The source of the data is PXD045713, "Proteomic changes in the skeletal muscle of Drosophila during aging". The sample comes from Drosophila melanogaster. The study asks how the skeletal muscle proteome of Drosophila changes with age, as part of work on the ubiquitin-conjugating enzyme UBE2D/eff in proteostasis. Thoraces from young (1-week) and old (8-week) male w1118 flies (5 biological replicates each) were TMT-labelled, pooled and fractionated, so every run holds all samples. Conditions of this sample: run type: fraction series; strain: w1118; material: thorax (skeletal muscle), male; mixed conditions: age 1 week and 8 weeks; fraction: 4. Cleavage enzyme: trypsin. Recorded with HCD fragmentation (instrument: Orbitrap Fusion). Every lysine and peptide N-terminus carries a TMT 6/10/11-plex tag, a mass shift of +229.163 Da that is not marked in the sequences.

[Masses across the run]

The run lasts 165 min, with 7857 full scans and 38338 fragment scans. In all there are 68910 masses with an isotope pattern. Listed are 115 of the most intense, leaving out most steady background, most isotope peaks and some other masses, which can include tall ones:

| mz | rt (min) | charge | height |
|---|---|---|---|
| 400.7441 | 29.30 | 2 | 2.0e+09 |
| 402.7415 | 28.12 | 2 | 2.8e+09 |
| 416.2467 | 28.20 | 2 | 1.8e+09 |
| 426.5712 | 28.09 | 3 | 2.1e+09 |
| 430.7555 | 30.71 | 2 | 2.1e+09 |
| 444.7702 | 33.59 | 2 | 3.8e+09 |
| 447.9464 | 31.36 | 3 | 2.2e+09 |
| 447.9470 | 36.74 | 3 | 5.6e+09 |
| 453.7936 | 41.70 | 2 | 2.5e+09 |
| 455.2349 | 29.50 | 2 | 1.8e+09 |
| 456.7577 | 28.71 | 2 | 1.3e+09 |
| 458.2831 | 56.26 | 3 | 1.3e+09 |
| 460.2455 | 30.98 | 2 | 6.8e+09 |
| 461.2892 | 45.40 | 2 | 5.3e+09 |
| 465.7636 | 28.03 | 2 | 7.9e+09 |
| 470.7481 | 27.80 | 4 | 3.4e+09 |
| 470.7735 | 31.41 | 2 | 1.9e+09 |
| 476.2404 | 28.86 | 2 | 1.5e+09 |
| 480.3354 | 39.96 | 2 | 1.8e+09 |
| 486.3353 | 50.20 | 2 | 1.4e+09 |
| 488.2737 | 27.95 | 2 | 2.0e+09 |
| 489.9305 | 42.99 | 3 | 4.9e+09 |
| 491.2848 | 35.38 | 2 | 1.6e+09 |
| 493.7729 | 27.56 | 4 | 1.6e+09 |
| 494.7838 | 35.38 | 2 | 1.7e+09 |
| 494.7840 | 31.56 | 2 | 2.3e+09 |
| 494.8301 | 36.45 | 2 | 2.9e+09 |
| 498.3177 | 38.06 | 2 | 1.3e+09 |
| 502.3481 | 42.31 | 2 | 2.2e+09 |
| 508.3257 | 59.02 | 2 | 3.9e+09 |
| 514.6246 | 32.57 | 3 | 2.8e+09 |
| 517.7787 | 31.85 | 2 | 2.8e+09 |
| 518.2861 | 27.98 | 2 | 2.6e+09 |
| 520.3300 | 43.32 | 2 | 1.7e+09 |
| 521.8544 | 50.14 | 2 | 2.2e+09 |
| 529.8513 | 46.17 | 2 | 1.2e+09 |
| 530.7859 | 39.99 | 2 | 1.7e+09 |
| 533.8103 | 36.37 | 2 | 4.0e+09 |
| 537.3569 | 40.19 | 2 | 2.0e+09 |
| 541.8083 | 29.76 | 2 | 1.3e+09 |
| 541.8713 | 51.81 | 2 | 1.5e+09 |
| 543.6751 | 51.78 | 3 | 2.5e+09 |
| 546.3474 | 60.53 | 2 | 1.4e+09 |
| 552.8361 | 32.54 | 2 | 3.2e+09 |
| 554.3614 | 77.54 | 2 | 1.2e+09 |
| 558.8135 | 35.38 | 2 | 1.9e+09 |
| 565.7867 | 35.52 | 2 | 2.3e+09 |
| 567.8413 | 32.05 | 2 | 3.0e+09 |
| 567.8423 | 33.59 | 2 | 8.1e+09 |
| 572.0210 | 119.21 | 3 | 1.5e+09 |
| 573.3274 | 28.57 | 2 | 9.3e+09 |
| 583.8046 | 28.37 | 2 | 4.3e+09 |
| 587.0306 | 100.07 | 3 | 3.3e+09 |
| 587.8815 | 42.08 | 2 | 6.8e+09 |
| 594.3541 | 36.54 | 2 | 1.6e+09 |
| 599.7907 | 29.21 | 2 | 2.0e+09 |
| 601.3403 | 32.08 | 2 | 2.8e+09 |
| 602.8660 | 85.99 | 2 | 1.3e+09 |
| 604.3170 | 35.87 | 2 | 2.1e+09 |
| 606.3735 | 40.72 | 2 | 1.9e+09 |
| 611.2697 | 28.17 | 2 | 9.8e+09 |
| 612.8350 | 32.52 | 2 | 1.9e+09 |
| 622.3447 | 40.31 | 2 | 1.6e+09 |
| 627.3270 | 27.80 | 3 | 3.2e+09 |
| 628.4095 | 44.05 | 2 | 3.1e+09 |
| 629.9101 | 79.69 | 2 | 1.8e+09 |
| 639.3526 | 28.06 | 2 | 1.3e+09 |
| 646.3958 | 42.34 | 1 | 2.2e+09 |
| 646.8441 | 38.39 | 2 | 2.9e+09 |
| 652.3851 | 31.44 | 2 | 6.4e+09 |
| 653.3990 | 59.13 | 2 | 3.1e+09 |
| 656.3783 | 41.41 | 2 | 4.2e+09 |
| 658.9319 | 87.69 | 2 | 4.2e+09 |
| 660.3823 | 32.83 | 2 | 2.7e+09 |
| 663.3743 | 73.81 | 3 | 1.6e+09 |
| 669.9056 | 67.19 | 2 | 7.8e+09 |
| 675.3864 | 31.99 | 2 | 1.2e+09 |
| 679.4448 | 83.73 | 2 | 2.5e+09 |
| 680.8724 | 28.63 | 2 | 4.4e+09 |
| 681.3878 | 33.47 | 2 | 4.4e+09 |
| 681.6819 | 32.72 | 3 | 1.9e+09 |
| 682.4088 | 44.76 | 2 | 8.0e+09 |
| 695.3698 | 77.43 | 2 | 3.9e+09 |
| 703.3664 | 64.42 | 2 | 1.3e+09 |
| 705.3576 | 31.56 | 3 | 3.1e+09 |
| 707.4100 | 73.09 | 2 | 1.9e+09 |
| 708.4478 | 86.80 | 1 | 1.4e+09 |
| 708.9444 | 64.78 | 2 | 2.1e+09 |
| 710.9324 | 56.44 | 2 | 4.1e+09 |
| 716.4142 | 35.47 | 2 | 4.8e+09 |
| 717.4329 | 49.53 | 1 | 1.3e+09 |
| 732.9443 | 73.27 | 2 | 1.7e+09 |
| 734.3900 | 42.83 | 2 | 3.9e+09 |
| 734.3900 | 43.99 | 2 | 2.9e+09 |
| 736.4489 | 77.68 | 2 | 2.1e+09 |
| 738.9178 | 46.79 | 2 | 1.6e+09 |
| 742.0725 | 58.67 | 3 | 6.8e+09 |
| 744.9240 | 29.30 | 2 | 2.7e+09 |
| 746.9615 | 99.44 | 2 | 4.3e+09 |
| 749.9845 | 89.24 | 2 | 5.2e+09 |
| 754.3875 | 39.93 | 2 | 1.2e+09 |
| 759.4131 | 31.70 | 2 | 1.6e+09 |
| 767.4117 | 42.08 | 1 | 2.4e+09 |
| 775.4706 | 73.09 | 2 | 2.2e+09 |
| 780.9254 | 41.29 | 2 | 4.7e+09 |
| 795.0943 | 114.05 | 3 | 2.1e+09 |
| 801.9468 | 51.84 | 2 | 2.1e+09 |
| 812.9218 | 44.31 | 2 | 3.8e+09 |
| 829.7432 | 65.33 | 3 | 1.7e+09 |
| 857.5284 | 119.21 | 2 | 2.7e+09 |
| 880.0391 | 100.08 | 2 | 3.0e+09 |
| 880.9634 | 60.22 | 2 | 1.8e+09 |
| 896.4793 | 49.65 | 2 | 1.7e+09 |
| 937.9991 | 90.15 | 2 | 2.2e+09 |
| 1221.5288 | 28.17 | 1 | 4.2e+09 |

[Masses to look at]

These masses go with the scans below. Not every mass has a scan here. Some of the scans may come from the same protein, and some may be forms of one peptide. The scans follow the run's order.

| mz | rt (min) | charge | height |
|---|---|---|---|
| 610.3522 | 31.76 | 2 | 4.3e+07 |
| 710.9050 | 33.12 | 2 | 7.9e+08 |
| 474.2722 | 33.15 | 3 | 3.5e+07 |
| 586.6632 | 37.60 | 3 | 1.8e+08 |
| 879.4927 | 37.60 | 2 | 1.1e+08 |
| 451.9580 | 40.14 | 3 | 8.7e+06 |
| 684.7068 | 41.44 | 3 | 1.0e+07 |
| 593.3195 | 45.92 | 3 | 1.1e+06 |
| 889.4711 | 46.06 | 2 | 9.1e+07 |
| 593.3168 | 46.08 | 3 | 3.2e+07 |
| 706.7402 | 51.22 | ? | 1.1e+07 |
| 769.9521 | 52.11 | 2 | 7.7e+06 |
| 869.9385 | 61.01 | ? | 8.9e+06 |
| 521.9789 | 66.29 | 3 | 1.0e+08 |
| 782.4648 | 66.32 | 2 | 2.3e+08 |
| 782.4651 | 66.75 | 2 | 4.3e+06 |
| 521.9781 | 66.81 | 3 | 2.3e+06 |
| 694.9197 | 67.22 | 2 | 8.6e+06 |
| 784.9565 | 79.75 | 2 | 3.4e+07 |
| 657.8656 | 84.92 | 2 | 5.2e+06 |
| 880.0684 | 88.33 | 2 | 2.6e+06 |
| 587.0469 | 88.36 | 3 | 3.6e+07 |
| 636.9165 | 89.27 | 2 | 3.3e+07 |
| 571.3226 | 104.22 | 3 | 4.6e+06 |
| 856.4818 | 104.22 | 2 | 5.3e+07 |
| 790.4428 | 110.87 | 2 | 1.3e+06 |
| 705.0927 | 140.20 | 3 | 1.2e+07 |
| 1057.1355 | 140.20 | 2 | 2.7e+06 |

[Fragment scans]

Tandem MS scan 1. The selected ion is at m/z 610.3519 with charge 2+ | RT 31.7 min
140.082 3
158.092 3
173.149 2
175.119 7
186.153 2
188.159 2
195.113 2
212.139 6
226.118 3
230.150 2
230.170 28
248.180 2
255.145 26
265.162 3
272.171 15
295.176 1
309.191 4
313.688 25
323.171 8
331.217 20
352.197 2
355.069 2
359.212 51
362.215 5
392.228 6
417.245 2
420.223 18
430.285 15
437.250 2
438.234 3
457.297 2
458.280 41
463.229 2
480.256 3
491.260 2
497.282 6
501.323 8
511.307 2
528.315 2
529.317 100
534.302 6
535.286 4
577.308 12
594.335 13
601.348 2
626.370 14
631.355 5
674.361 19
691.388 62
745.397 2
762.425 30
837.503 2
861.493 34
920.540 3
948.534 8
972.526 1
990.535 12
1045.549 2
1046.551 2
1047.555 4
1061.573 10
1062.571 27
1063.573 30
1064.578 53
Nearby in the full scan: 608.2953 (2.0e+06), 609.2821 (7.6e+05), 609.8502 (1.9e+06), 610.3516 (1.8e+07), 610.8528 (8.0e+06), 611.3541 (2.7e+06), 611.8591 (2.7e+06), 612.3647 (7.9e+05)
Hits:
1. EVAPPPQPR - near certain
Protein: Protein Obscurin (Obsc, A8DYP0)
Fragment assignments: {"175.119": "y1", "272.171": "y2", "497.282": "y4", "594.335": "y5", "691.388": "y6", "762.425": "y7", "861.493": "y8", "359.212": "b1", "458.280": "b2", "529.317": "b3", "626.370": "b4", "948.534": "b7", "158.092": "y1-NH3", "255.145": "y2-NH3", "480.256": "y4-NH3", "577.308": "y5-NH3", "674.361": "y6-NH3", "745.397": "y7-NH3", "511.307": "b3-H2O", "331.217": "a1", "430.285": "a2", "501.323": "a3", "920.540": "a7", "601.348": "prec-H2O²⁺", "195.113": "int PP", "226.118": "int PQ", "323.171": "int PPQ", "420.223": "int PPPQ", "230.170": "tag ion"}

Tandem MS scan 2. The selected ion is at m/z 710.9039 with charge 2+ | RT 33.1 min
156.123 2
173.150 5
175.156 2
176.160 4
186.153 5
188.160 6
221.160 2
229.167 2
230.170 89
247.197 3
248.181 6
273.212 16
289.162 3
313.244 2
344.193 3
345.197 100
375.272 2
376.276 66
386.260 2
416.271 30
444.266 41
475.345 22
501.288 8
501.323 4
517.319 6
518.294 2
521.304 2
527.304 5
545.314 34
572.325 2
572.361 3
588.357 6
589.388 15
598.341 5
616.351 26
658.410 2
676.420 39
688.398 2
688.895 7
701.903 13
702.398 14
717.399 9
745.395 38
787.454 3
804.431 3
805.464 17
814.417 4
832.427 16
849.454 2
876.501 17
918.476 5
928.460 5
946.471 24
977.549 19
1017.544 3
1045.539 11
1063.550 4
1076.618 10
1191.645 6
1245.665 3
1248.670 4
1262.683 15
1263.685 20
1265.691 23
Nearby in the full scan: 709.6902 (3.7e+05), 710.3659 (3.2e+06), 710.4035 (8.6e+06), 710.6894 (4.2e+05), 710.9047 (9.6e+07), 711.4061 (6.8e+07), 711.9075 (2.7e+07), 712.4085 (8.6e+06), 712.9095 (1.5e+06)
Hits:
1. DVTAESNVK - near certain
Protein: Protein Obscurin (Obsc, A8DYP0)
Fragment assignments: {"376.276": "y1", "475.345": "y2", "589.388": "y3", "676.420": "y4", "805.464": "y5", "876.501": "y6", "977.549": "y7", "1076.618": "y8", "345.197": "b1", "444.266": "b2", "545.314": "b3", "616.351": "b4", "745.395": "b5", "832.427": "b6", "946.471": "b7", "1045.539": "b8", "572.361": "y3-NH3", "658.410": "y4-H2O", "787.454": "y5-H2O", "527.304": "b3-H2O", "598.341": "b4-H2O", "814.417": "b6-H2O", "928.460": "b7-H2O", "416.271": "a2", "517.319": "a3", "588.357": "a4", "717.399": "a5", "804.431": "a6", "918.476": "a7", "1017.544": "a8", "701.903": "prec-H2O²⁺", "702.398": "prec-NH3²⁺", "230.170": "tag ion"}

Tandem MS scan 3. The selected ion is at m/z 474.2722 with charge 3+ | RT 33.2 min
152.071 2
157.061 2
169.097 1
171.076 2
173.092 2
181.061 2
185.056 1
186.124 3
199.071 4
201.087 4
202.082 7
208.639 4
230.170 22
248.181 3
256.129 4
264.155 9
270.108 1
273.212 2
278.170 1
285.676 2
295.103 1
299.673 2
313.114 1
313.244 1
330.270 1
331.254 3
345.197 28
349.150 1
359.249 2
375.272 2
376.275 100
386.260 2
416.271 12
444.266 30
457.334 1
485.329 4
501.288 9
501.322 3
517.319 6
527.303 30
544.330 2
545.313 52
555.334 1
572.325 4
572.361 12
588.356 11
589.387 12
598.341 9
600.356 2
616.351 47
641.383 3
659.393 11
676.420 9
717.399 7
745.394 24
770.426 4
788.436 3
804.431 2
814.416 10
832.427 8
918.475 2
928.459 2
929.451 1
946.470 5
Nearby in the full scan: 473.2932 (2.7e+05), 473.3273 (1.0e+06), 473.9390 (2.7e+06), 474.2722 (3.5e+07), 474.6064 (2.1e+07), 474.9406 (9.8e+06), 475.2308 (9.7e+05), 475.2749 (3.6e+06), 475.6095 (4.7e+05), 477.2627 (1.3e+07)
Same neutral mass as scan 2, at another charge and at about the same time. The peaks in common include that scan's b3, b4, b5, b6, b7, y1, y3 and y4.
Hits:
1. DVTAESNVK - near certain
Protein: Protein Obscurin (Obsc, A8DYP0)
Fragment assignments: {"376.275": "y1", "589.387": "y3", "676.420": "y4", "345.197": "b1", "444.266": "b2", "545.313": "b3", "616.351": "b4", "745.394": "b5", "832.427": "b6", "946.470": "b7", "359.249": "y1-NH3", "457.334": "y2-H2O", "572.361": "y3-NH3", "659.393": "y4-NH3", "788.436": "y5-NH3", "527.303": "b3-H2O", "598.341": "b4-H2O", "814.416": "b6-H2O", "928.459": "b7-H2O", "416.271": "a2", "517.319": "a3", "588.356": "a4", "717.399": "a5", "804.431": "a6", "918.475": "a7", "173.092": "int TA", "201.087": "int AE", "202.082": "int SN", "230.170": "tag ion"}

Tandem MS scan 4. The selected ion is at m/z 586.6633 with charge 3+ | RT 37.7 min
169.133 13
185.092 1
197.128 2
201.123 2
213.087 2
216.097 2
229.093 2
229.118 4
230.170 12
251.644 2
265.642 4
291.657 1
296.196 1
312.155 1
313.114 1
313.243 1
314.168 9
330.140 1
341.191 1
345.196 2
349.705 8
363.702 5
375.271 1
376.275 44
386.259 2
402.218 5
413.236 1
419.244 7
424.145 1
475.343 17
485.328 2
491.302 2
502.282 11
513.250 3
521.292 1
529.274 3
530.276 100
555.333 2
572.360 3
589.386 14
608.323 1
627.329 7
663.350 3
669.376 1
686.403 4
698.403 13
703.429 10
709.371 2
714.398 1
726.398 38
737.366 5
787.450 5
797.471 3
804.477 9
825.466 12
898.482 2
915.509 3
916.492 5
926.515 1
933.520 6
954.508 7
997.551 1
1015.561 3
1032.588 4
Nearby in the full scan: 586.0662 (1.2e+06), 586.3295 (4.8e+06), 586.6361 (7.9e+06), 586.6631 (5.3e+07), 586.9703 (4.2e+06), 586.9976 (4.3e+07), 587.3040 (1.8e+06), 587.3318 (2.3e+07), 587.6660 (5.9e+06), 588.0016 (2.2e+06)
Hits:
1. DGQPVVETNNVK - near certain
Protein: Protein Obscurin (Obsc, A8DYP0)
Fragment assignments: {"376.275": "y1", "475.343": "y2", "589.386": "y3", "703.429": "y4", "804.477": "y5", "933.520": "y6", "1032.588": "y7", "345.196": "b1", "402.218": "b2", "530.276": "b3", "627.329": "b4", "726.398": "b5", "825.466": "b6", "954.508": "b7", "572.360": "y3-NH3", "686.403": "y4-NH3", "787.450": "y5-NH3", "915.509": "y6-H2O", "916.492": "y6-NH3", "1015.561": "y7-NH3", "513.250": "b3-NH3", "709.371": "b5-NH3", "502.282": "a3", "698.403": "a5", "797.471": "a6", "926.515": "a7", "169.133": "int PV-CO", "197.128": "int PV", "201.123": "int VE-CO", "216.097": "int TN", "229.093": "int NN", "229.118": "int VE", "296.196": "int PVV", "330.140": "int TNN", "230.170": "tag ion"}

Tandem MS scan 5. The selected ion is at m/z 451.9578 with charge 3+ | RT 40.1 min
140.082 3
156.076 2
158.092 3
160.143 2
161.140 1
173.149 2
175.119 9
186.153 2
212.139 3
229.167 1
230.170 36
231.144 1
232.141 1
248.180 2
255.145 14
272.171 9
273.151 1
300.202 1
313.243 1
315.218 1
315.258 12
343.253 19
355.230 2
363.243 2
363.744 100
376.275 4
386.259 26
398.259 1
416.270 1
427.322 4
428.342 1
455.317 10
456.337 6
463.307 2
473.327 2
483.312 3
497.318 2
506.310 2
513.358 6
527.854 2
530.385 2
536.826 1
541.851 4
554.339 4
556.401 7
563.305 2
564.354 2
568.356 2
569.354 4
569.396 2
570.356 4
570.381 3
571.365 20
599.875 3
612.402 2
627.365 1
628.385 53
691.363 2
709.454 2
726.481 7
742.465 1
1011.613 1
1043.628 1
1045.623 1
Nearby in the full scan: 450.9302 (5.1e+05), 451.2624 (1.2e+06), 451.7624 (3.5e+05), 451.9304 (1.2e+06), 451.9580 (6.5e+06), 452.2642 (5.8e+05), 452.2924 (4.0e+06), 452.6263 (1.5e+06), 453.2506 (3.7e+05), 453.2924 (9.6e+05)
Hits:
1. IIGDPKPR - near certain
Protein: Protein Obscurin (Obsc, A8DYP0)
Fragment assignments: {"175.119": "y1", "272.171": "y2", "315.218": "y3²⁺", "726.481": "y4", "363.744": "y4²⁺", "1011.613": "y7", "506.310": "y7²⁺", "343.253": "b1", "456.337": "b2", "513.358": "b3", "628.385": "b4", "541.851": "b6²⁺", "158.092": "y1-NH3", "255.145": "y2-NH3", "612.402": "y3-NH3", "709.454": "y4-NH3", "355.230": "y4-NH3²⁺", "315.258": "a1", "428.342": "a2", "427.322": "int PK-CO", "455.317": "int PK", "627.365": "int GDPK", "230.170": "tag ion"}

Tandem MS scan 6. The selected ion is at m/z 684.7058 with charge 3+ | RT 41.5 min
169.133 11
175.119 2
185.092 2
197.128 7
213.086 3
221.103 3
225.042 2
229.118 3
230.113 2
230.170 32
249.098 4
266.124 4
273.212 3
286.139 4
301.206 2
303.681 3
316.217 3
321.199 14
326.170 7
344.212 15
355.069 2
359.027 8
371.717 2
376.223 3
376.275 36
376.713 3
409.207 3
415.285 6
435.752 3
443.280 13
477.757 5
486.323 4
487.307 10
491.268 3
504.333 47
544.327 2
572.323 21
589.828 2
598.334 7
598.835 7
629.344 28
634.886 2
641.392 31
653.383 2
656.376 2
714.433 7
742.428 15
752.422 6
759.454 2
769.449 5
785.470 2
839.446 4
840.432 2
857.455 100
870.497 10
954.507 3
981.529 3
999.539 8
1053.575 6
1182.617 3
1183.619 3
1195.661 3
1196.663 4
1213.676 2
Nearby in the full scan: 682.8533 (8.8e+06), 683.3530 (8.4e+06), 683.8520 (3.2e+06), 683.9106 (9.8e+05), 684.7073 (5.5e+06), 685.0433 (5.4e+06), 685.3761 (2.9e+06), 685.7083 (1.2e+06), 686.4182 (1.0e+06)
Hits:
1. NVEGLDPVETQHQK - near certain
Protein: DNA-directed RNA polymerase II subunit RPB2 (Polr2B, P08266)
Fragment assignments: {"376.275": "y1", "504.333": "y2", "641.392": "y3", "321.199": "y3²⁺", "769.449": "y4", "870.497": "y5", "435.752": "y5²⁺", "999.539": "y6", "1195.661": "y8", "598.334": "y8²⁺", "344.212": "b1", "443.280": "b2", "572.323": "b3", "629.344": "b4", "742.428": "b5", "857.455": "b6", "954.507": "b7", "1053.575": "b8", "1182.617": "b9", "486.323": "y2-H2O", "487.307": "y2-NH3", "752.422": "y4-NH3", "376.713": "y4-NH3²⁺", "981.529": "y6-H2O", "491.268": "y6-H2O²⁺", "839.446": "b6-H2O", "840.432": "b6-NH3", "316.217": "a1", "415.285": "a2", "544.327": "a3", "714.433": "a5", "169.133": "int PV-CO", "185.092": "int DP-CO", "197.128": "int PV", "213.086": "int DP", "229.118": "int VE", "230.113": "int TQ", "266.124": "int QH", "286.139": "int VEG", "326.170": "int LDP", "230.170": "tag ion", "598.835": "y8²⁺+i", "1183.619": "b9+i", "1196.663": "y8+i"}

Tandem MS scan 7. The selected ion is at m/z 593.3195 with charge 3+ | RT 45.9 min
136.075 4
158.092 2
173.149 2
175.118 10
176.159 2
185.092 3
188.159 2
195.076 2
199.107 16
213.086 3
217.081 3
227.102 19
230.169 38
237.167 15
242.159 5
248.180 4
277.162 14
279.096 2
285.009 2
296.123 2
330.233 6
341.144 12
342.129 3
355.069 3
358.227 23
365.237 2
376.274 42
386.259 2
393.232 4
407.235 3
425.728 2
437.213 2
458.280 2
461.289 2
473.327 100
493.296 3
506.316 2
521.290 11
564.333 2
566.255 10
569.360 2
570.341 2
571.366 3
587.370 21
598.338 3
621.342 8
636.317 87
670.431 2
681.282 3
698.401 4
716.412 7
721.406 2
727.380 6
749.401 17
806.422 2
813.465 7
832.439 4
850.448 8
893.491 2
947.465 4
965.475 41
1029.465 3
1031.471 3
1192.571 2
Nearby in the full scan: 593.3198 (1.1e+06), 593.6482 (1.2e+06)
Hits:
1. QYDITDPENPK - very likely
Protein: LP16180p (Q5U137)
Fragment assignments: {"376.274": "y1", "473.327": "y2", "237.167": "y2²⁺", "587.370": "y3", "716.412": "y4", "813.465": "y5", "407.235": "y5²⁺", "358.227": "b1", "521.290": "b2", "636.317": "b3", "749.401": "b4", "850.448": "b5", "965.475": "b6", "569.360": "y3-H2O", "570.341": "y3-NH3", "698.401": "y4-H2O", "832.439": "b5-H2O", "947.465": "b6-H2O", "330.233": "a1", "493.296": "a2", "721.406": "a4", "185.092": "int DP-CO", "199.107": "int PE-CO", "213.086": "int DP", "217.081": "int TD", "227.102": "int PE", "279.096": "int YD", "341.144": "int PEN", "342.129": "int DPE", "136.075": "Y immonium", "230.169": "tag ion"}

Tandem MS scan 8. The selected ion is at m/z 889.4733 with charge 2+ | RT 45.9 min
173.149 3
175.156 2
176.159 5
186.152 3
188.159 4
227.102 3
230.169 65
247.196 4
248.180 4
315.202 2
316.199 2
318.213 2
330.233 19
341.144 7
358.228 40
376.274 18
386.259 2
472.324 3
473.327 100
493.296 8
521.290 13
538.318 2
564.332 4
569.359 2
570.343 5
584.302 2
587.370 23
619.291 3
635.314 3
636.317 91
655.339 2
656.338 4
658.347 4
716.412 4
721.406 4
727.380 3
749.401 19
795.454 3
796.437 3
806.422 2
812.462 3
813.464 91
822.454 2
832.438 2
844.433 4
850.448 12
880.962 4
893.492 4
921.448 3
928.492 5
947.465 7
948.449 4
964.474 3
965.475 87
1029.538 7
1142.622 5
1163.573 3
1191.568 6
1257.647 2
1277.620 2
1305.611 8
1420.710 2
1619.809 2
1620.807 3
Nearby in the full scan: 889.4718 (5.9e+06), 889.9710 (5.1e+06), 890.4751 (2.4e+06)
Same neutral mass as scan 7, at another charge and at about the same time. The peaks in common include scan 7's b4, b5, b6, y1, y2, y3, y4 and y5.
Hits:
1. QYDITDPENPK - near certain
Protein: LP16180p (Q5U137)
Fragment assignments: {"376.274": "y1", "473.327": "y2", "587.370": "y3", "716.412": "y4", "813.464": "y5", "928.492": "y6", "1029.538": "y7", "1142.622": "y8", "1257.647": "y9", "1420.710": "y10", "358.228": "b1", "521.290": "b2", "636.317": "b3", "749.401": "b4", "850.448": "b5", "965.475": "b6", "1191.568": "b8", "1305.611": "b9", "569.359": "y3-H2O", "570.343": "y3-NH3", "795.454": "y5-H2O", "796.437": "y5-NH3", "619.291": "b3-NH3", "832.438": "b5-H2O", "947.465": "b6-H2O", "948.449": "b6-NH3", "330.233": "a1", "493.296": "a2", "721.406": "a4", "822.454": "a5", "1163.573": "a8", "1277.620": "a9", "880.962": "prec-NH3²⁺", "227.102": "int PE", "341.144": "int PEN", "230.169": "tag ion"}

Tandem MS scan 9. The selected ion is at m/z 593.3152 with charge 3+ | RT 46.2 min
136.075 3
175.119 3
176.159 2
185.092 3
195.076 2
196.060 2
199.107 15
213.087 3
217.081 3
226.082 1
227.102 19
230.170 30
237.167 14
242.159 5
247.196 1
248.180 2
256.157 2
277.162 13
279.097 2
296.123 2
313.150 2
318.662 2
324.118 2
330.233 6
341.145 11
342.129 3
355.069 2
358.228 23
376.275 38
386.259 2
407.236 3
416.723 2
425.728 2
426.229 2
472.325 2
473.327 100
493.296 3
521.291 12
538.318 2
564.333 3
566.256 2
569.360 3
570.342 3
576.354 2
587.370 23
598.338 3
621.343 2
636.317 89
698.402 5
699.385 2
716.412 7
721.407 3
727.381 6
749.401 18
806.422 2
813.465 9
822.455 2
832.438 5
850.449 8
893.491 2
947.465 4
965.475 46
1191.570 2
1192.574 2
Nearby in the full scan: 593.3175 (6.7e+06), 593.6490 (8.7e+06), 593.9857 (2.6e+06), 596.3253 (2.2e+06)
Same neutral mass as scan 8, in a different charge state and at about the same time. The peaks in common include that scan's b5, b6, b8, y1, y2, y3, y4 and y5.
Hits:
1. QYDITDPENPK - near certain
Protein: LP16180p (Q5U137)
Fragment assignments: {"376.275": "y1", "473.327": "y2", "237.167": "y2²⁺", "587.370": "y3", "716.412": "y4", "813.465": "y5", "407.236": "y5²⁺", "358.228": "b1", "521.291": "b2", "636.317": "b3", "749.401": "b4", "850.449": "b5", "965.475": "b6", "1191.570": "b8", "569.360": "y3-H2O", "570.342": "y3-NH3", "698.402": "y4-H2O", "699.385": "y4-NH3", "832.438": "b5-H2O", "947.465": "b6-H2O", "330.233": "a1", "493.296": "a2", "721.407": "a4", "822.455": "a5", "185.092": "int DP-CO", "199.107": "int PE-CO", "213.087": "int DP", "217.081": "int TD", "227.102": "int PE", "279.097": "int YD", "324.118": "int DPE-H2O", "341.145": "int PEN", "342.129": "int DPE", "136.075": "Y immonium", "230.170": "tag ion", "1192.574": "b8+i"}

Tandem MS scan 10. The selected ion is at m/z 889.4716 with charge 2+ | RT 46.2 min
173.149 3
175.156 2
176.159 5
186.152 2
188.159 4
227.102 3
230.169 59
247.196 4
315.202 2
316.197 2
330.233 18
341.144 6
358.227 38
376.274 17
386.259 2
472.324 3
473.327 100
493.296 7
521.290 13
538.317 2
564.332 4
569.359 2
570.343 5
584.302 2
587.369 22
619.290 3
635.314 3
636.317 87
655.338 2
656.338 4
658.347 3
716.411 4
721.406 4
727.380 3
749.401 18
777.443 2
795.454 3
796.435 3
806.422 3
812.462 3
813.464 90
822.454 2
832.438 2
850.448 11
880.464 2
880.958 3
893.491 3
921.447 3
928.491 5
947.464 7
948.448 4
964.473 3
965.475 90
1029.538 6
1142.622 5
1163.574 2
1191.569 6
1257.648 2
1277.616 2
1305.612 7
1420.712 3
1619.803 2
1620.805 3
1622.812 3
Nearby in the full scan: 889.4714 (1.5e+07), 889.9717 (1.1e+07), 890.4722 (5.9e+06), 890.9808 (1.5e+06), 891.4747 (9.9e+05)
Same precursor as scan 8 and at about the same time. Recurring here: scan 8's y3, y4, y5, y6, y7, y8, y9 and y10.
Hits:
1. QYDITDPENPK - near certain
Protein: LP16180p (Q5U137)
Fragment assignments: {"376.274": "y1", "473.327": "y2", "587.369": "y3", "716.411": "y4", "813.464": "y5", "928.491": "y6", "1029.538": "y7", "1142.622": "y8", "1257.648": "y9", "1420.712": "y10", "358.227": "b1", "521.290": "b2", "636.317": "b3", "749.401": "b4", "850.448": "b5", "965.475": "b6", "1191.569": "b8", "1305.612": "b9", "569.359": "y3-H2O", "570.343": "y3-NH3", "795.454": "y5-H2O", "796.435": "y5-NH3", "619.290": "b3-NH3", "832.438": "b5-H2O", "947.464": "b6-H2O", "948.448": "b6-NH3", "330.233": "a1", "493.296": "a2", "721.406": "a4", "822.454": "a5", "1163.574": "a8", "1277.616": "a9", "880.464": "prec-H2O²⁺", "880.958": "prec-NH3²⁺", "227.102": "int PE", "341.144": "int PEN", "230.169": "tag ion"}

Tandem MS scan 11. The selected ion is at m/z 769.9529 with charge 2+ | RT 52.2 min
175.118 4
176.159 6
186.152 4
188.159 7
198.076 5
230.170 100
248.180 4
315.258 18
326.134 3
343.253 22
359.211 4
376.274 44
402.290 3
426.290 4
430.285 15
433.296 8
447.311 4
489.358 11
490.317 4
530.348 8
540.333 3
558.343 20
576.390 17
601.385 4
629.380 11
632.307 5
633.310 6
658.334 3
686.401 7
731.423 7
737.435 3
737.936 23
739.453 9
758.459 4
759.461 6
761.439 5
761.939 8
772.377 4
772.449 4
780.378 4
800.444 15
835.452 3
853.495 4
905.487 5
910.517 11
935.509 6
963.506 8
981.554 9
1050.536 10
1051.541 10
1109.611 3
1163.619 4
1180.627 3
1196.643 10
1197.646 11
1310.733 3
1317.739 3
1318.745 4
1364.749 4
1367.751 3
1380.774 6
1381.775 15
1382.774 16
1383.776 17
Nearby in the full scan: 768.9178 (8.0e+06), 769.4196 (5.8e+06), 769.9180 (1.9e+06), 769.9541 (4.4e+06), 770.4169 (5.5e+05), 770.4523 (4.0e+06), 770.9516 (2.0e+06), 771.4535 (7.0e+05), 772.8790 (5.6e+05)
Hits:
1. LSQAGNYSIK - near certain
Protein: Protein Obscurin (Obsc, A8DYP0)
Fragment assignments: {"376.274": "y1", "489.358": "y2", "576.390": "y3", "739.453": "y4", "853.495": "y5", "910.517": "y6", "981.554": "y7", "1109.611": "y8", "1196.643": "y9", "343.253": "b1", "430.285": "b2", "558.343": "b3", "629.380": "b4", "686.401": "b5", "800.444": "b6", "963.506": "b7", "1050.536": "b8", "1163.619": "b9", "540.333": "b3-H2O", "315.258": "a1", "402.290": "a2", "530.348": "a3", "601.385": "a4", "772.449": "a6", "935.509": "a7", "761.439": "prec-NH3²⁺", "230.170": "tag ion", "761.939": "prec-NH3²⁺+i", "1051.541": "b8+i", "1197.646": "y9+i"}

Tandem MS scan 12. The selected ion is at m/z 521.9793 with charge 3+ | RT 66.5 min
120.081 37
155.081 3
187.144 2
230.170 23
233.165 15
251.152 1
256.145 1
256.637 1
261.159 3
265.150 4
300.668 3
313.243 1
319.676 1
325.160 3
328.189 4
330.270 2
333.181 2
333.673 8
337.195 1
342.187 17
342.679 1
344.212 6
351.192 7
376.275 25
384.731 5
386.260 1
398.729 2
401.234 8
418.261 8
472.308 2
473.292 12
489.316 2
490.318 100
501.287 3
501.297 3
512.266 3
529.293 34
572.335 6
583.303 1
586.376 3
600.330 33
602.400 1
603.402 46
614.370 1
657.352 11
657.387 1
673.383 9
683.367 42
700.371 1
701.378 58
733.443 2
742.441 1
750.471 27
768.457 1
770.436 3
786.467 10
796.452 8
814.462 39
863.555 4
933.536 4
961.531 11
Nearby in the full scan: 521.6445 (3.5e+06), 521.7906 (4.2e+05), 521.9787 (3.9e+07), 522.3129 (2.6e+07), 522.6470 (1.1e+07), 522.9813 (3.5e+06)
Hits:
1. NGQATLFINK - near certain
Protein: Protein Obscurin (Obsc, A8DYP0)
Fragment assignments: {"376.275": "y1", "490.318": "y2", "603.402": "y3", "750.471": "y4", "863.555": "y5", "344.212": "b1", "401.234": "b2", "529.293": "b3", "600.330": "b4", "701.378": "b5", "814.462": "b6", "961.531": "b7", "472.308": "y2-H2O", "473.292": "y2-NH3", "586.376": "y3-NH3", "733.443": "y4-NH3", "512.266": "b3-NH3", "583.303": "b4-NH3", "683.367": "b5-H2O", "796.452": "b6-H2O", "501.297": "a3", "572.335": "a4", "673.383": "a5", "786.467": "a6", "933.536": "a7", "233.165": "int LF-CO", "261.159": "int LF", "120.081": "F immonium", "230.170": "tag ion"}

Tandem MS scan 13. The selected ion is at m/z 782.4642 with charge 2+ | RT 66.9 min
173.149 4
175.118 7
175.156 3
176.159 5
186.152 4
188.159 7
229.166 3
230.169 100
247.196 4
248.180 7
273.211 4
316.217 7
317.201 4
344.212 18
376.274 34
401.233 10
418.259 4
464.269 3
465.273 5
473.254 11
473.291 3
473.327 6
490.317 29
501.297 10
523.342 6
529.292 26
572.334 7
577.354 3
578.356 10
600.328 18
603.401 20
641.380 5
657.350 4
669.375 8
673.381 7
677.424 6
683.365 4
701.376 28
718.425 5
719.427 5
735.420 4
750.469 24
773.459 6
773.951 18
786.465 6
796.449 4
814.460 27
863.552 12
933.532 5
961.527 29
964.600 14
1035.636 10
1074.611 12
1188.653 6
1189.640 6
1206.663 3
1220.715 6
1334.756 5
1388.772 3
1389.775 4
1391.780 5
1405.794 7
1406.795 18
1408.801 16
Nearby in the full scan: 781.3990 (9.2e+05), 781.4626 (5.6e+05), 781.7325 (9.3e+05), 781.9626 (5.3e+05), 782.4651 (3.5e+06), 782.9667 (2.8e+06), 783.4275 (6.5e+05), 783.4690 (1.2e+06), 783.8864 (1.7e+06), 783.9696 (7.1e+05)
The same neutral mass as scan 12, in a different charge state and at about the same time. The peaks in common include that scan's b5, b6, b7, y1, y2, y3, y4 and y5.
Hits:
1. NGQATLFINK - near certain
Protein: Protein Obscurin (Obsc, A8DYP0)
Fragment assignments: {"376.274": "y1", "490.317": "y2", "603.401": "y3", "750.469": "y4", "863.552": "y5", "964.600": "y6", "1035.636": "y7", "1220.715": "y9", "344.212": "b1", "401.233": "b2", "529.292": "b3", "600.328": "b4", "701.376": "b5", "814.460": "b6", "961.527": "b7", "1074.611": "b8", "1188.653": "b9", "473.291": "y2-NH3", "683.365": "b5-H2O", "796.449": "b6-H2O", "316.217": "a1", "501.297": "a3", "572.334": "a4", "673.381": "a5", "786.465": "a6", "933.532": "a7", "773.459": "prec-H2O²⁺", "773.951": "prec-NH3²⁺", "230.169": "tag ion"}

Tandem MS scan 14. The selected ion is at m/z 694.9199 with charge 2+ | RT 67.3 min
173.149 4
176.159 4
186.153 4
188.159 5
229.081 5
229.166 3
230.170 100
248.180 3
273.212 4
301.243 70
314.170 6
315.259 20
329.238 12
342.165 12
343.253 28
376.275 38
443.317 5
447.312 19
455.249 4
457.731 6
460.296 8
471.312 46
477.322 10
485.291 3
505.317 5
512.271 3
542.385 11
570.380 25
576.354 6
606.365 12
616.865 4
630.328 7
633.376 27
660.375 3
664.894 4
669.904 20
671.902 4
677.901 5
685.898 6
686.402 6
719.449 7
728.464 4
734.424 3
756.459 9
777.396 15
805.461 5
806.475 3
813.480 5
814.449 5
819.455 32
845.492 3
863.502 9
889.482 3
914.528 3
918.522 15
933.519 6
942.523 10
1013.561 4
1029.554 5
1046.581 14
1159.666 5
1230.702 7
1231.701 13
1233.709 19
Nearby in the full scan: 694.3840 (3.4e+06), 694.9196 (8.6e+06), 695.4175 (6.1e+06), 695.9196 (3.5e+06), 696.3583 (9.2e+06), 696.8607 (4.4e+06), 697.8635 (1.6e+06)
Hits:
1. IQVWGEAK - near certain
Protein: LP09908p (Dmel\CG11095, Q9VY79)
Fragment assignments: {"376.275": "y1", "447.312": "y2", "576.354": "y3", "633.376": "y4", "819.455": "y5", "918.522": "y6", "1046.581": "y7", "343.253": "b1", "471.312": "b2", "570.380": "b3", "756.459": "b4", "813.480": "b5", "942.523": "b6", "1013.561": "b7", "1029.554": "y7-NH3", "315.259": "a1", "443.317": "a2", "542.385": "a3", "728.464": "a4", "914.528": "a6", "686.402": "prec-NH3²⁺", "230.170": "tag ion"}

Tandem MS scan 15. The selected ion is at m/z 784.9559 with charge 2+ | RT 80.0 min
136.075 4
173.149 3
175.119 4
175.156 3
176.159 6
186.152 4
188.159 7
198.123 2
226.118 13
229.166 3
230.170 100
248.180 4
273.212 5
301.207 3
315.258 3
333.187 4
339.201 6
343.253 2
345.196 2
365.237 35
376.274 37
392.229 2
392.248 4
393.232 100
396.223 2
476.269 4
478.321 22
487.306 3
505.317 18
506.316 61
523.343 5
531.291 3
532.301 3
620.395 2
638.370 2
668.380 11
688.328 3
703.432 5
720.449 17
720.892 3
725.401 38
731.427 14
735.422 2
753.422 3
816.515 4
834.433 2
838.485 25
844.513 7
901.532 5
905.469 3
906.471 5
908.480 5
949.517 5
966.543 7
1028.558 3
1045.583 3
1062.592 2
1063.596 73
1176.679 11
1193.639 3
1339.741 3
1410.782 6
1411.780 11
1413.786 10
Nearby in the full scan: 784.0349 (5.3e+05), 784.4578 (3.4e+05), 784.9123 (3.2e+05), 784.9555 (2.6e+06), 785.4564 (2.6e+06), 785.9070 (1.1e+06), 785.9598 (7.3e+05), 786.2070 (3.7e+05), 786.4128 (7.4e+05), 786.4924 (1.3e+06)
Hits:
1. YLPQLGYEK - near certain
Protein: Tyrosine--tRNA ligase (TyrRS, Q9VV60)
Fragment assignments: {"376.274": "y1", "505.317": "y2", "668.380": "y3", "725.401": "y4", "838.485": "y5", "966.543": "y6", "1063.596": "y7", "532.301": "y7²⁺", "1176.679": "y8", "393.232": "b1", "506.316": "b2", "731.427": "b4", "844.513": "b5", "901.532": "b6", "1193.639": "b8", "487.306": "y2-H2O", "949.517": "y6-NH3", "1045.583": "y7-H2O", "365.237": "a1", "478.321": "a2", "703.432": "a4", "816.515": "a5", "198.123": "int PQ-CO", "226.118": "int PQ", "339.201": "int LPQ", "396.223": "int PQLG", "688.328": "int PQLGYE", "136.075": "Y immonium", "230.170": "tag ion"}

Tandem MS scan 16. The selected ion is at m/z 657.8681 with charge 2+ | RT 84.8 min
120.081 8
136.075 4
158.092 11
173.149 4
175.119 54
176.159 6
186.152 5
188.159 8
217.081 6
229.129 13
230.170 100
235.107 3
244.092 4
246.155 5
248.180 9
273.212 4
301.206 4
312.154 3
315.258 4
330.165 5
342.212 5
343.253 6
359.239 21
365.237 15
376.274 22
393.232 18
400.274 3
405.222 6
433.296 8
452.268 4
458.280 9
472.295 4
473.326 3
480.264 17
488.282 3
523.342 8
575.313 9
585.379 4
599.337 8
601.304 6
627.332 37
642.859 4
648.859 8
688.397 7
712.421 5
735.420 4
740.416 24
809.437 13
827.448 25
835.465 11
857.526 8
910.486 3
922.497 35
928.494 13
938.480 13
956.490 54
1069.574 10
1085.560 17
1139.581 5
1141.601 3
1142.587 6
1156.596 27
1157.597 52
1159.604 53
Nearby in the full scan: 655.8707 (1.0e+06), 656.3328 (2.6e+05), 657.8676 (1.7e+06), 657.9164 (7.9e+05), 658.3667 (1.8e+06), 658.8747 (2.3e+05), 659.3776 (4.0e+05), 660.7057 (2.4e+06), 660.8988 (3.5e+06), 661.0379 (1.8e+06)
Hits:
1. YSFISEIAR - near certain
Protein: Protein Obscurin (Obsc, A8DYP0)
Fragment assignments: {"175.119": "y1", "246.155": "y2", "359.239": "y3", "488.282": "y4", "575.313": "y5", "688.397": "y6", "835.465": "y7", "922.497": "y8", "393.232": "b1", "480.264": "b2", "627.332": "b3", "740.416": "b4", "827.448": "b5", "956.490": "b6", "1069.574": "b7", "158.092": "y1-NH3", "229.129": "y2-NH3", "342.212": "y3-NH3", "809.437": "b5-H2O", "938.480": "b6-H2O", "365.237": "a1", "452.268": "a2", "599.337": "a3", "712.421": "a4", "928.494": "a6", "648.859": "prec-H2O²⁺", "217.081": "int SE", "235.107": "int SF", "312.154": "int ISE-H2O", "330.165": "int ISE", "120.081": "F immonium", "136.075": "Y immonium", "230.170": "tag ion"}

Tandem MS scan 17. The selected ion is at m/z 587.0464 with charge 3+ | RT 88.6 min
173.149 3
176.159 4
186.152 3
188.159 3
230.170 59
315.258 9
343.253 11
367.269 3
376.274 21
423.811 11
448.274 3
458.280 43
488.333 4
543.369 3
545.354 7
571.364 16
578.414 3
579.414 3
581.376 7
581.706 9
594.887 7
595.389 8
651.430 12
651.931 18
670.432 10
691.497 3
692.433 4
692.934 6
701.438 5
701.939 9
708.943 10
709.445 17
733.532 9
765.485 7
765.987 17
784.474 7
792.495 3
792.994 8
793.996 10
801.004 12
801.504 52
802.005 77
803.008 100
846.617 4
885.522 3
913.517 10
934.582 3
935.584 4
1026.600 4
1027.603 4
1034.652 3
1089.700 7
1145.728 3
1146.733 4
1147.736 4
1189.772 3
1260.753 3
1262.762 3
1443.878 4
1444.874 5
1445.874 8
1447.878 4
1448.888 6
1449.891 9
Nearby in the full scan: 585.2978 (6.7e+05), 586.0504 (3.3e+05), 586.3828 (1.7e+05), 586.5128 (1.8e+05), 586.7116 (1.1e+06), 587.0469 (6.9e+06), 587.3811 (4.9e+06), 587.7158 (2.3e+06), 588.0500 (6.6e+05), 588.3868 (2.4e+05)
Hits:
1. LDIVNEIKK - near certain
Protein: Protein Obscurin (Obsc, A8DYP0)
Fragment assignments: {"376.274": "y1", "733.532": "y2", "367.269": "y2²⁺", "846.617": "y3", "423.811": "y3²⁺", "488.333": "y4²⁺", "1089.700": "y5", "545.354": "y5²⁺", "594.887": "y6²⁺", "651.430": "y7²⁺", "708.943": "y8²⁺", "343.253": "b1", "458.280": "b2", "571.364": "b3", "670.432": "b4", "784.474": "b5", "913.517": "b6", "1026.600": "b7", "692.433": "b8²⁺", "315.258": "a1", "543.369": "a3", "885.522": "a6", "581.376": "prec-NH3³⁺", "230.170": "tag ion", "581.706": "prec-NH3³⁺+i", "595.389": "y6²⁺+i", "651.931": "y7²⁺+i", "1027.603": "b7+i"}

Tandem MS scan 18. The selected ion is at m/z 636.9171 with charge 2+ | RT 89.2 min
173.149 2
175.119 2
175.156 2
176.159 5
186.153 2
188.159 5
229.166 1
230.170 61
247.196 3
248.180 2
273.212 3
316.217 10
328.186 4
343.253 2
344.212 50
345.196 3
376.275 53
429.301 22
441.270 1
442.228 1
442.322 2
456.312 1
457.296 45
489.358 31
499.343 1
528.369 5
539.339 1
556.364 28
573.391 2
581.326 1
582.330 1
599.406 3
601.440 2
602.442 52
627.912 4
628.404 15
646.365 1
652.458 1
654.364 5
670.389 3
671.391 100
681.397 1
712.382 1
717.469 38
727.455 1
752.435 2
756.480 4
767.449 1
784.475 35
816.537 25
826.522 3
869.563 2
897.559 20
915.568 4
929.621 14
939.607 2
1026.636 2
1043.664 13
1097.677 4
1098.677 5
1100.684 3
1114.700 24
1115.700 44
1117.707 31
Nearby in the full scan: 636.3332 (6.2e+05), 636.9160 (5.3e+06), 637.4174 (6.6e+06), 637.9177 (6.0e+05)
Hits:
1. NIVDILK - toss-up
2. NLVDILK - toss-up
Mass alone cannot separate the I and L versions.
Protein: Female sterile (1) M3 (fs(1)M3, Q9W451)
Fragment assignments for the first candidate: {"376.275": "y1", "489.358": "y2", "602.442": "y3", "717.469": "y4", "816.537": "y5", "929.621": "y6", "344.212": "b1", "457.296": "b2", "556.364": "b3", "671.391": "b4", "784.475": "b5", "897.559": "b6", "456.312": "y6-H2O²⁺", "539.339": "b3-NH3", "654.364": "b4-NH3", "767.449": "b5-NH3", "316.217": "a1", "429.301": "a2", "528.369": "a3", "756.480": "a5", "869.563": "a6", "627.912": "prec-H2O²⁺", "628.404": "prec-NH3²⁺", "328.186": "int IVD", "441.270": "int IVDI", "230.170": "tag ion"}

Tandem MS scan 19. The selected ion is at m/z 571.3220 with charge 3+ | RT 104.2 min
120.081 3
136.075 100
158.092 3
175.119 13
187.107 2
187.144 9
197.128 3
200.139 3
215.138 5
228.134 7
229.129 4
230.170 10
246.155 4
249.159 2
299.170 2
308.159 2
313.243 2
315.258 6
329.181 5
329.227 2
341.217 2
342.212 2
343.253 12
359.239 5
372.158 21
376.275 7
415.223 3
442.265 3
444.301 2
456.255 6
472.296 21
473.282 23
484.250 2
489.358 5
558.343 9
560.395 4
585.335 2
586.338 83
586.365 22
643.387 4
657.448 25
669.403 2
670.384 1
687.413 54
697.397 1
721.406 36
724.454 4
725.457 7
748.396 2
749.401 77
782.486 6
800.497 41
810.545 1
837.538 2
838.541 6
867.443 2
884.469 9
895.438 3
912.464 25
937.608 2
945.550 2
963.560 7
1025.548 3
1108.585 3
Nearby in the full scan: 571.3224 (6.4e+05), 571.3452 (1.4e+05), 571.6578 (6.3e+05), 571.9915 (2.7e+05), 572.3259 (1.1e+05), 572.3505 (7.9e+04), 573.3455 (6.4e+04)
Hits:
1. IENYYLTLNLAR - near certain
Protein: Protein Obscurin (Obsc, A8DYP0)
Fragment assignments: {"175.119": "y1", "246.155": "y2", "359.239": "y3", "473.282": "y4", "586.365": "y5", "687.413": "y6", "800.497": "y7", "963.560": "y8", "343.253": "b1", "472.296": "b2", "586.338": "b3", "749.401": "b4", "912.464": "b5", "1025.548": "b6", "158.092": "y1-NH3", "229.129": "y2-NH3", "342.212": "y3-NH3", "456.255": "y4-NH3", "669.403": "y6-H2O", "670.384": "y6-NH3", "782.486": "y7-H2O", "945.550": "y8-H2O", "895.438": "b5-NH3", "1108.585": "b7-H2O", "315.258": "a1", "444.301": "a2", "558.343": "a3", "721.406": "a4", "884.469": "a5", "187.144": "int LT-CO", "197.128": "int LT-H2O", "200.139": "int LN-CO", "215.138": "int LT", "228.134": "int LN", "299.170": "int NLA", "329.181": "int TLN", "341.217": "int LNL", "442.265": "int LTLN", "136.075": "Y immonium", "230.170": "tag ion"}

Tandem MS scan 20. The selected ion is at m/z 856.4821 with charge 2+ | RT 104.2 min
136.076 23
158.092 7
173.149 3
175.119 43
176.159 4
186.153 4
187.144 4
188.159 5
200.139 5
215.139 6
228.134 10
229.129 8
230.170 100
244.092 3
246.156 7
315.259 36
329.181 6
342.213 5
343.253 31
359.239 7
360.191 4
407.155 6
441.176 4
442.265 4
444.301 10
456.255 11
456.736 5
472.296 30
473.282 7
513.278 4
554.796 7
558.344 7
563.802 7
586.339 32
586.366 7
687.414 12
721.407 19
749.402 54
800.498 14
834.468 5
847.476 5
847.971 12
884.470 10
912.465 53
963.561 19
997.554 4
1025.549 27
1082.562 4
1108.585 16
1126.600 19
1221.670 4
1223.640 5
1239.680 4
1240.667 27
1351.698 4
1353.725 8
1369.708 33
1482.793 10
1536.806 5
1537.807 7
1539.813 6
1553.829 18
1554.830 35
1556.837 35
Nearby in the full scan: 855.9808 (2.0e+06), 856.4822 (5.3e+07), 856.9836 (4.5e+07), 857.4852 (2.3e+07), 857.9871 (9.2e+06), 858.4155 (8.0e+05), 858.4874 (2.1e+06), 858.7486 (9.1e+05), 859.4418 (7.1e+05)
Same neutral mass as scan 19, at another charge and at about the same time. Shared peaks include scan 19's y1, y2, y3, y4, y5, y6, y7 and y8.
Hits:
1. IENYYLTLNLAR - near certain
Protein: Protein Obscurin (Obsc, A8DYP0)
Fragment assignments: {"175.119": "y1", "246.156": "y2", "359.239": "y3", "473.282": "y4", "586.366": "y5", "687.414": "y6", "800.498": "y7", "963.561": "y8", "1240.667": "y10", "1369.708": "y11", "343.253": "b1", "472.296": "b2", "586.339": "b3", "749.402": "b4", "912.465": "b5", "1025.549": "b6", "1126.600": "b7", "1239.680": "b8", "1353.725": "b9", "158.092": "y1-NH3", "229.129": "y2-NH3", "342.213": "y3-NH3", "456.255": "y4-NH3", "1223.640": "y10-NH3", "1351.698": "y11-H2O", "1108.585": "b7-H2O", "1221.670": "b8-H2O", "315.259": "a1", "444.301": "a2", "558.344": "a3", "721.407": "a4", "884.470": "a5", "997.554": "a6", "847.476": "prec-H2O²⁺", "847.971": "prec-NH3²⁺", "187.144": "int LT-CO", "200.139": "int LN-CO", "215.139": "int LT", "228.134": "int LN", "244.092": "int EN", "329.181": "int TLN", "407.155": "int ENY", "441.176": "int NYY", "442.265": "int LTLN", "136.076": "Y immonium", "230.170": "tag ion"}

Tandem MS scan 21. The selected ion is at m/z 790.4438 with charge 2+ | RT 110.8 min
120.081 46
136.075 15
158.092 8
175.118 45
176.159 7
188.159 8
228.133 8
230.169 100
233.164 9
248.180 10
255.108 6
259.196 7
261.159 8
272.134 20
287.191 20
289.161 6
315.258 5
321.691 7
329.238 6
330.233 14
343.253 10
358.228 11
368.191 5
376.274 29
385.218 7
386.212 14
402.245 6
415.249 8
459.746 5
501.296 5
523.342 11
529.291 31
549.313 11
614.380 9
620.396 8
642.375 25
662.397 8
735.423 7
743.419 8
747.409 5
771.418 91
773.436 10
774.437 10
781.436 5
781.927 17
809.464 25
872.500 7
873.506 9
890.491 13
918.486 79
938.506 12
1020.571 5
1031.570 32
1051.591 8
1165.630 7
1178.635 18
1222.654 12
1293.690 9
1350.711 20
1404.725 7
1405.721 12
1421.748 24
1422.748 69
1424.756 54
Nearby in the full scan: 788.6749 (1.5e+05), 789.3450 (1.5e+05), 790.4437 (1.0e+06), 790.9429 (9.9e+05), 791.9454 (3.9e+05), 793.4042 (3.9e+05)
Hits:
1. GAGNLEFIFLNR - near certain
Protein: Common Dpr-interacting protein (cDIP, Q9VDD5)
Fragment assignments: {"175.118": "y1", "289.161": "y2", "402.245": "y3", "549.313": "y4", "662.397": "y5", "809.464": "y6", "938.506": "y7", "1051.591": "y8", "1165.630": "y9", "1222.654": "y10", "1293.690": "y11", "287.191": "b1", "358.228": "b2", "415.249": "b3", "529.291": "b4", "642.375": "b5", "771.418": "b6", "918.486": "b7", "1031.570": "b8", "1178.635": "b9", "158.092": "y1-NH3", "272.134": "y2-NH3", "385.218": "y3-NH3", "259.196": "a1", "330.233": "a2", "501.296": "a4", "614.380": "a5", "743.419": "a6", "890.491": "a7", "781.436": "prec-H2O²⁺", "781.927": "prec-NH3²⁺", "228.133": "int NL", "233.164": "int FI-CO", "261.159": "int FI", "120.081": "F immonium", "230.169": "tag ion"}

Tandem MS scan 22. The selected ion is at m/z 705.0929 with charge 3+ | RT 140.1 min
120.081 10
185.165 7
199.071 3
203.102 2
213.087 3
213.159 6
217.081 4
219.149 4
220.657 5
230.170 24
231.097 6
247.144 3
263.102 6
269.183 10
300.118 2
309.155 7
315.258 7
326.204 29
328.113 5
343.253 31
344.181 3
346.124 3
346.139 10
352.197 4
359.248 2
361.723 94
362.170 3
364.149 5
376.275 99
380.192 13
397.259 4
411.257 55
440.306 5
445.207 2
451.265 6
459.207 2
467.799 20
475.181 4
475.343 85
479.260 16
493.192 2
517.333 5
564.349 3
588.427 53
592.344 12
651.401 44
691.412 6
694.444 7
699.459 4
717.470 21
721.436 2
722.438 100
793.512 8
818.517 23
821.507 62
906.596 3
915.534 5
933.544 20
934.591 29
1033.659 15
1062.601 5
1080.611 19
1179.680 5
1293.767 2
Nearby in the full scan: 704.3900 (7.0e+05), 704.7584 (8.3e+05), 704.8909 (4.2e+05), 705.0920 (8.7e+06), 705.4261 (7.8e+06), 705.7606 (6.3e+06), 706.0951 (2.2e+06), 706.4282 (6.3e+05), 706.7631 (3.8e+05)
Hits:
1. IPPNAVLVFDTELVK - near certain
Protein: peptidylprolyl isomerase (Dmel\CG14715, Q9VGK3)
Fragment assignments: {"376.275": "y1", "475.343": "y2", "588.427": "y3", "717.470": "y4", "818.517": "y5", "933.544": "y6", "1080.611": "y7", "1179.680": "y8", "343.253": "b1", "440.306": "b2", "651.401": "b4", "722.438": "b5", "821.507": "b6", "934.591": "b7", "1033.659": "b8", "359.248": "y1-NH3", "699.459": "y4-H2O", "915.534": "y6-H2O", "1062.601": "y7-H2O", "315.258": "a1", "694.444": "a5", "793.512": "a6", "906.596": "a7", "185.165": "int VL-CO", "199.071": "int DT-H2O", "203.102": "int TE-CO", "213.087": "int TE-H2O", "213.159": "int VL", "217.081": "int DT", "219.149": "int VF-CO", "231.097": "int TE", "247.144": "int VF", "263.102": "int FD", "309.155": "int PPN", "328.113": "int DTE-H2O", "344.181": "int TEL", "346.124": "int DTE", "346.139": "int FDT-H2O", "362.170": "int VFD", "364.149": "int FDT", "380.192": "int PPNA", "459.207": "int DTEL", "479.260": "int PPNAV", "493.192": "int FDTE", "592.344": "int PPNAVL", "120.081": "F immonium", "230.170": "tag ion"}

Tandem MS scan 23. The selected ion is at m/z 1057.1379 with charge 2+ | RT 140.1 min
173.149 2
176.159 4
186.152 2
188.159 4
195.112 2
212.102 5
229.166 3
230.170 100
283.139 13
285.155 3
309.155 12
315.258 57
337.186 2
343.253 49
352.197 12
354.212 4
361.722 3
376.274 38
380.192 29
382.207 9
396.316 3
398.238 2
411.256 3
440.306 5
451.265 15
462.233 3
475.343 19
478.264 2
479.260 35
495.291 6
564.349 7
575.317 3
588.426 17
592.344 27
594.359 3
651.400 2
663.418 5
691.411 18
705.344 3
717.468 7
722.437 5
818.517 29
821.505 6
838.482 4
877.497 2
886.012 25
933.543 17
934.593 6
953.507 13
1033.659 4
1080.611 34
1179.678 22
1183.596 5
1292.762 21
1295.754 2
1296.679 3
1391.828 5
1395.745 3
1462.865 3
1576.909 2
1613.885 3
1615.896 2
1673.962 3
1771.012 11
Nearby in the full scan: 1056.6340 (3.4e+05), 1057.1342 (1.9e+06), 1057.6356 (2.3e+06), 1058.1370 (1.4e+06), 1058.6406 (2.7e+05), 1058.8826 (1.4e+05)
Same neutral mass as scan 22, in a different charge state and at about the same time. Shared peaks include scan 22's y1, y2, y3, y4, y5, y6, y7 and y8.
Hits:
1. IPPNAVLVFDTELVK - near certain
Protein: peptidylprolyl isomerase (Dmel\CG14715, Q9VGK3)
Fragment assignments: {"376.274": "y1", "475.343": "y2", "588.426": "y3", "717.468": "y4", "818.517": "y5", "933.543": "y6", "1080.611": "y7", "1179.678": "y8", "1292.762": "y9", "1391.828": "y10", "1462.865": "y11", "1576.909": "y12", "1673.962": "y13", "1771.012": "y14", "886.012": "y14²⁺", "343.253": "b1", "440.306": "b2", "651.400": "b4", "722.437": "b5", "821.505": "b6", "934.593": "b7", "1033.659": "b8", "1295.754": "b10", "877.497": "y14-NH3²⁺", "315.258": "a1", "195.112": "int PP", "212.102": "int PN", "283.139": "int PNA", "285.155": "int NAV", "309.155": "int PPN", "380.192": "int PPNA", "382.207": "int PNAV", "398.238": "int NAVL", "479.260": "int PPNAV", "495.291": "int PNAVL", "592.344": "int PPNAVL", "594.359": "int PNAVLV", "230.170": "tag ion"}

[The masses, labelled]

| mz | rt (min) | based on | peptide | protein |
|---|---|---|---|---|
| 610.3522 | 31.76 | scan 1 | EVAPPPQPR | Obsc |
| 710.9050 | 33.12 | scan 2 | DVTAESNVK | Obsc |
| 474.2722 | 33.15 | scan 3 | DVTAESNVK | Obsc |
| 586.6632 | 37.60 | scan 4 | DGQPVVETNNVK | Obsc |
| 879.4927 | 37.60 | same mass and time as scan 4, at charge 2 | DGQPVVETNNVK | Obsc |
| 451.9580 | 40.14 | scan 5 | IIGDPKPR | Obsc |
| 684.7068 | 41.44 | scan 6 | NVEGLDPVETQHQK | Polr2B |
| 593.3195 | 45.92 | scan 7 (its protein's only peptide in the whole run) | QYDITDPENPK | LP16180p (Q5U137) (rests on one peptide) |
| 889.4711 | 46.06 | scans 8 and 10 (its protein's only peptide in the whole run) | QYDITDPENPK | LP16180p (Q5U137) (rests on one peptide) |
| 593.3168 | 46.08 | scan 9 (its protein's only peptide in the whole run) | QYDITDPENPK | LP16180p (Q5U137) (rests on one peptide) |
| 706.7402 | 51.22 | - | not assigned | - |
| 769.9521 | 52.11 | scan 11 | LSQAGNYSIK | Obsc |
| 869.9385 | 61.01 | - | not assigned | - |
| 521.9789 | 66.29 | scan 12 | NGQATLFINK | Obsc |
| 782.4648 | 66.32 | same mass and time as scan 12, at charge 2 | NGQATLFINK | Obsc |
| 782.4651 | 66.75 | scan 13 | NGQATLFINK | Obsc |
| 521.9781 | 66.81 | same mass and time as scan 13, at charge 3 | NGQATLFINK | Obsc |
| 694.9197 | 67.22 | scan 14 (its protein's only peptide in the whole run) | IQVWGEAK | LP09908p (Q9VY79) (rests on one peptide) |
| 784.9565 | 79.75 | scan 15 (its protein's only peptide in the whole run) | YLPQLGYEK | TyrRS (rests on one peptide) |
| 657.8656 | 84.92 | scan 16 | YSFISEIAR | Obsc |
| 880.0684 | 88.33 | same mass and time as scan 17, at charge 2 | LDIVNEIKK | Obsc |
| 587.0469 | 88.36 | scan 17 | LDIVNEIKK | Obsc |
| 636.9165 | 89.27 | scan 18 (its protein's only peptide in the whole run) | NIVDILK (I or L uncertain) | fs(1)M3 (rests on one peptide) |
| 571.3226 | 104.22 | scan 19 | IENYYLTLNLAR | Obsc |
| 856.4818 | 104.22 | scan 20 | IENYYLTLNLAR | Obsc |
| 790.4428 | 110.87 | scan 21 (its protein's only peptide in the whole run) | GAGNLEFIFLNR | cDIP (rests on one peptide) |
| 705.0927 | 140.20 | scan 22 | IPPNAVLVFDTELVK | peptidylprolyl isomerase (Q9VGK3) |
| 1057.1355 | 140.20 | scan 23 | IPPNAVLVFDTELVK | peptidylprolyl isomerase (Q9VGK3) |

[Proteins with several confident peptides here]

- Scans 1, 2, 3, 4, 5, 11, 12, 13, 16, 17, 19 and 20: 9 peptides of Protein Obscurin (Obsc, A8DYP0). These scans cover residues 546-554, 1146-1153, 1445-1453, 1475-1484, 1749-1760, 1952-1963, 2702-2710, 3026-3035 and 3897-3905 of its 4218 residues.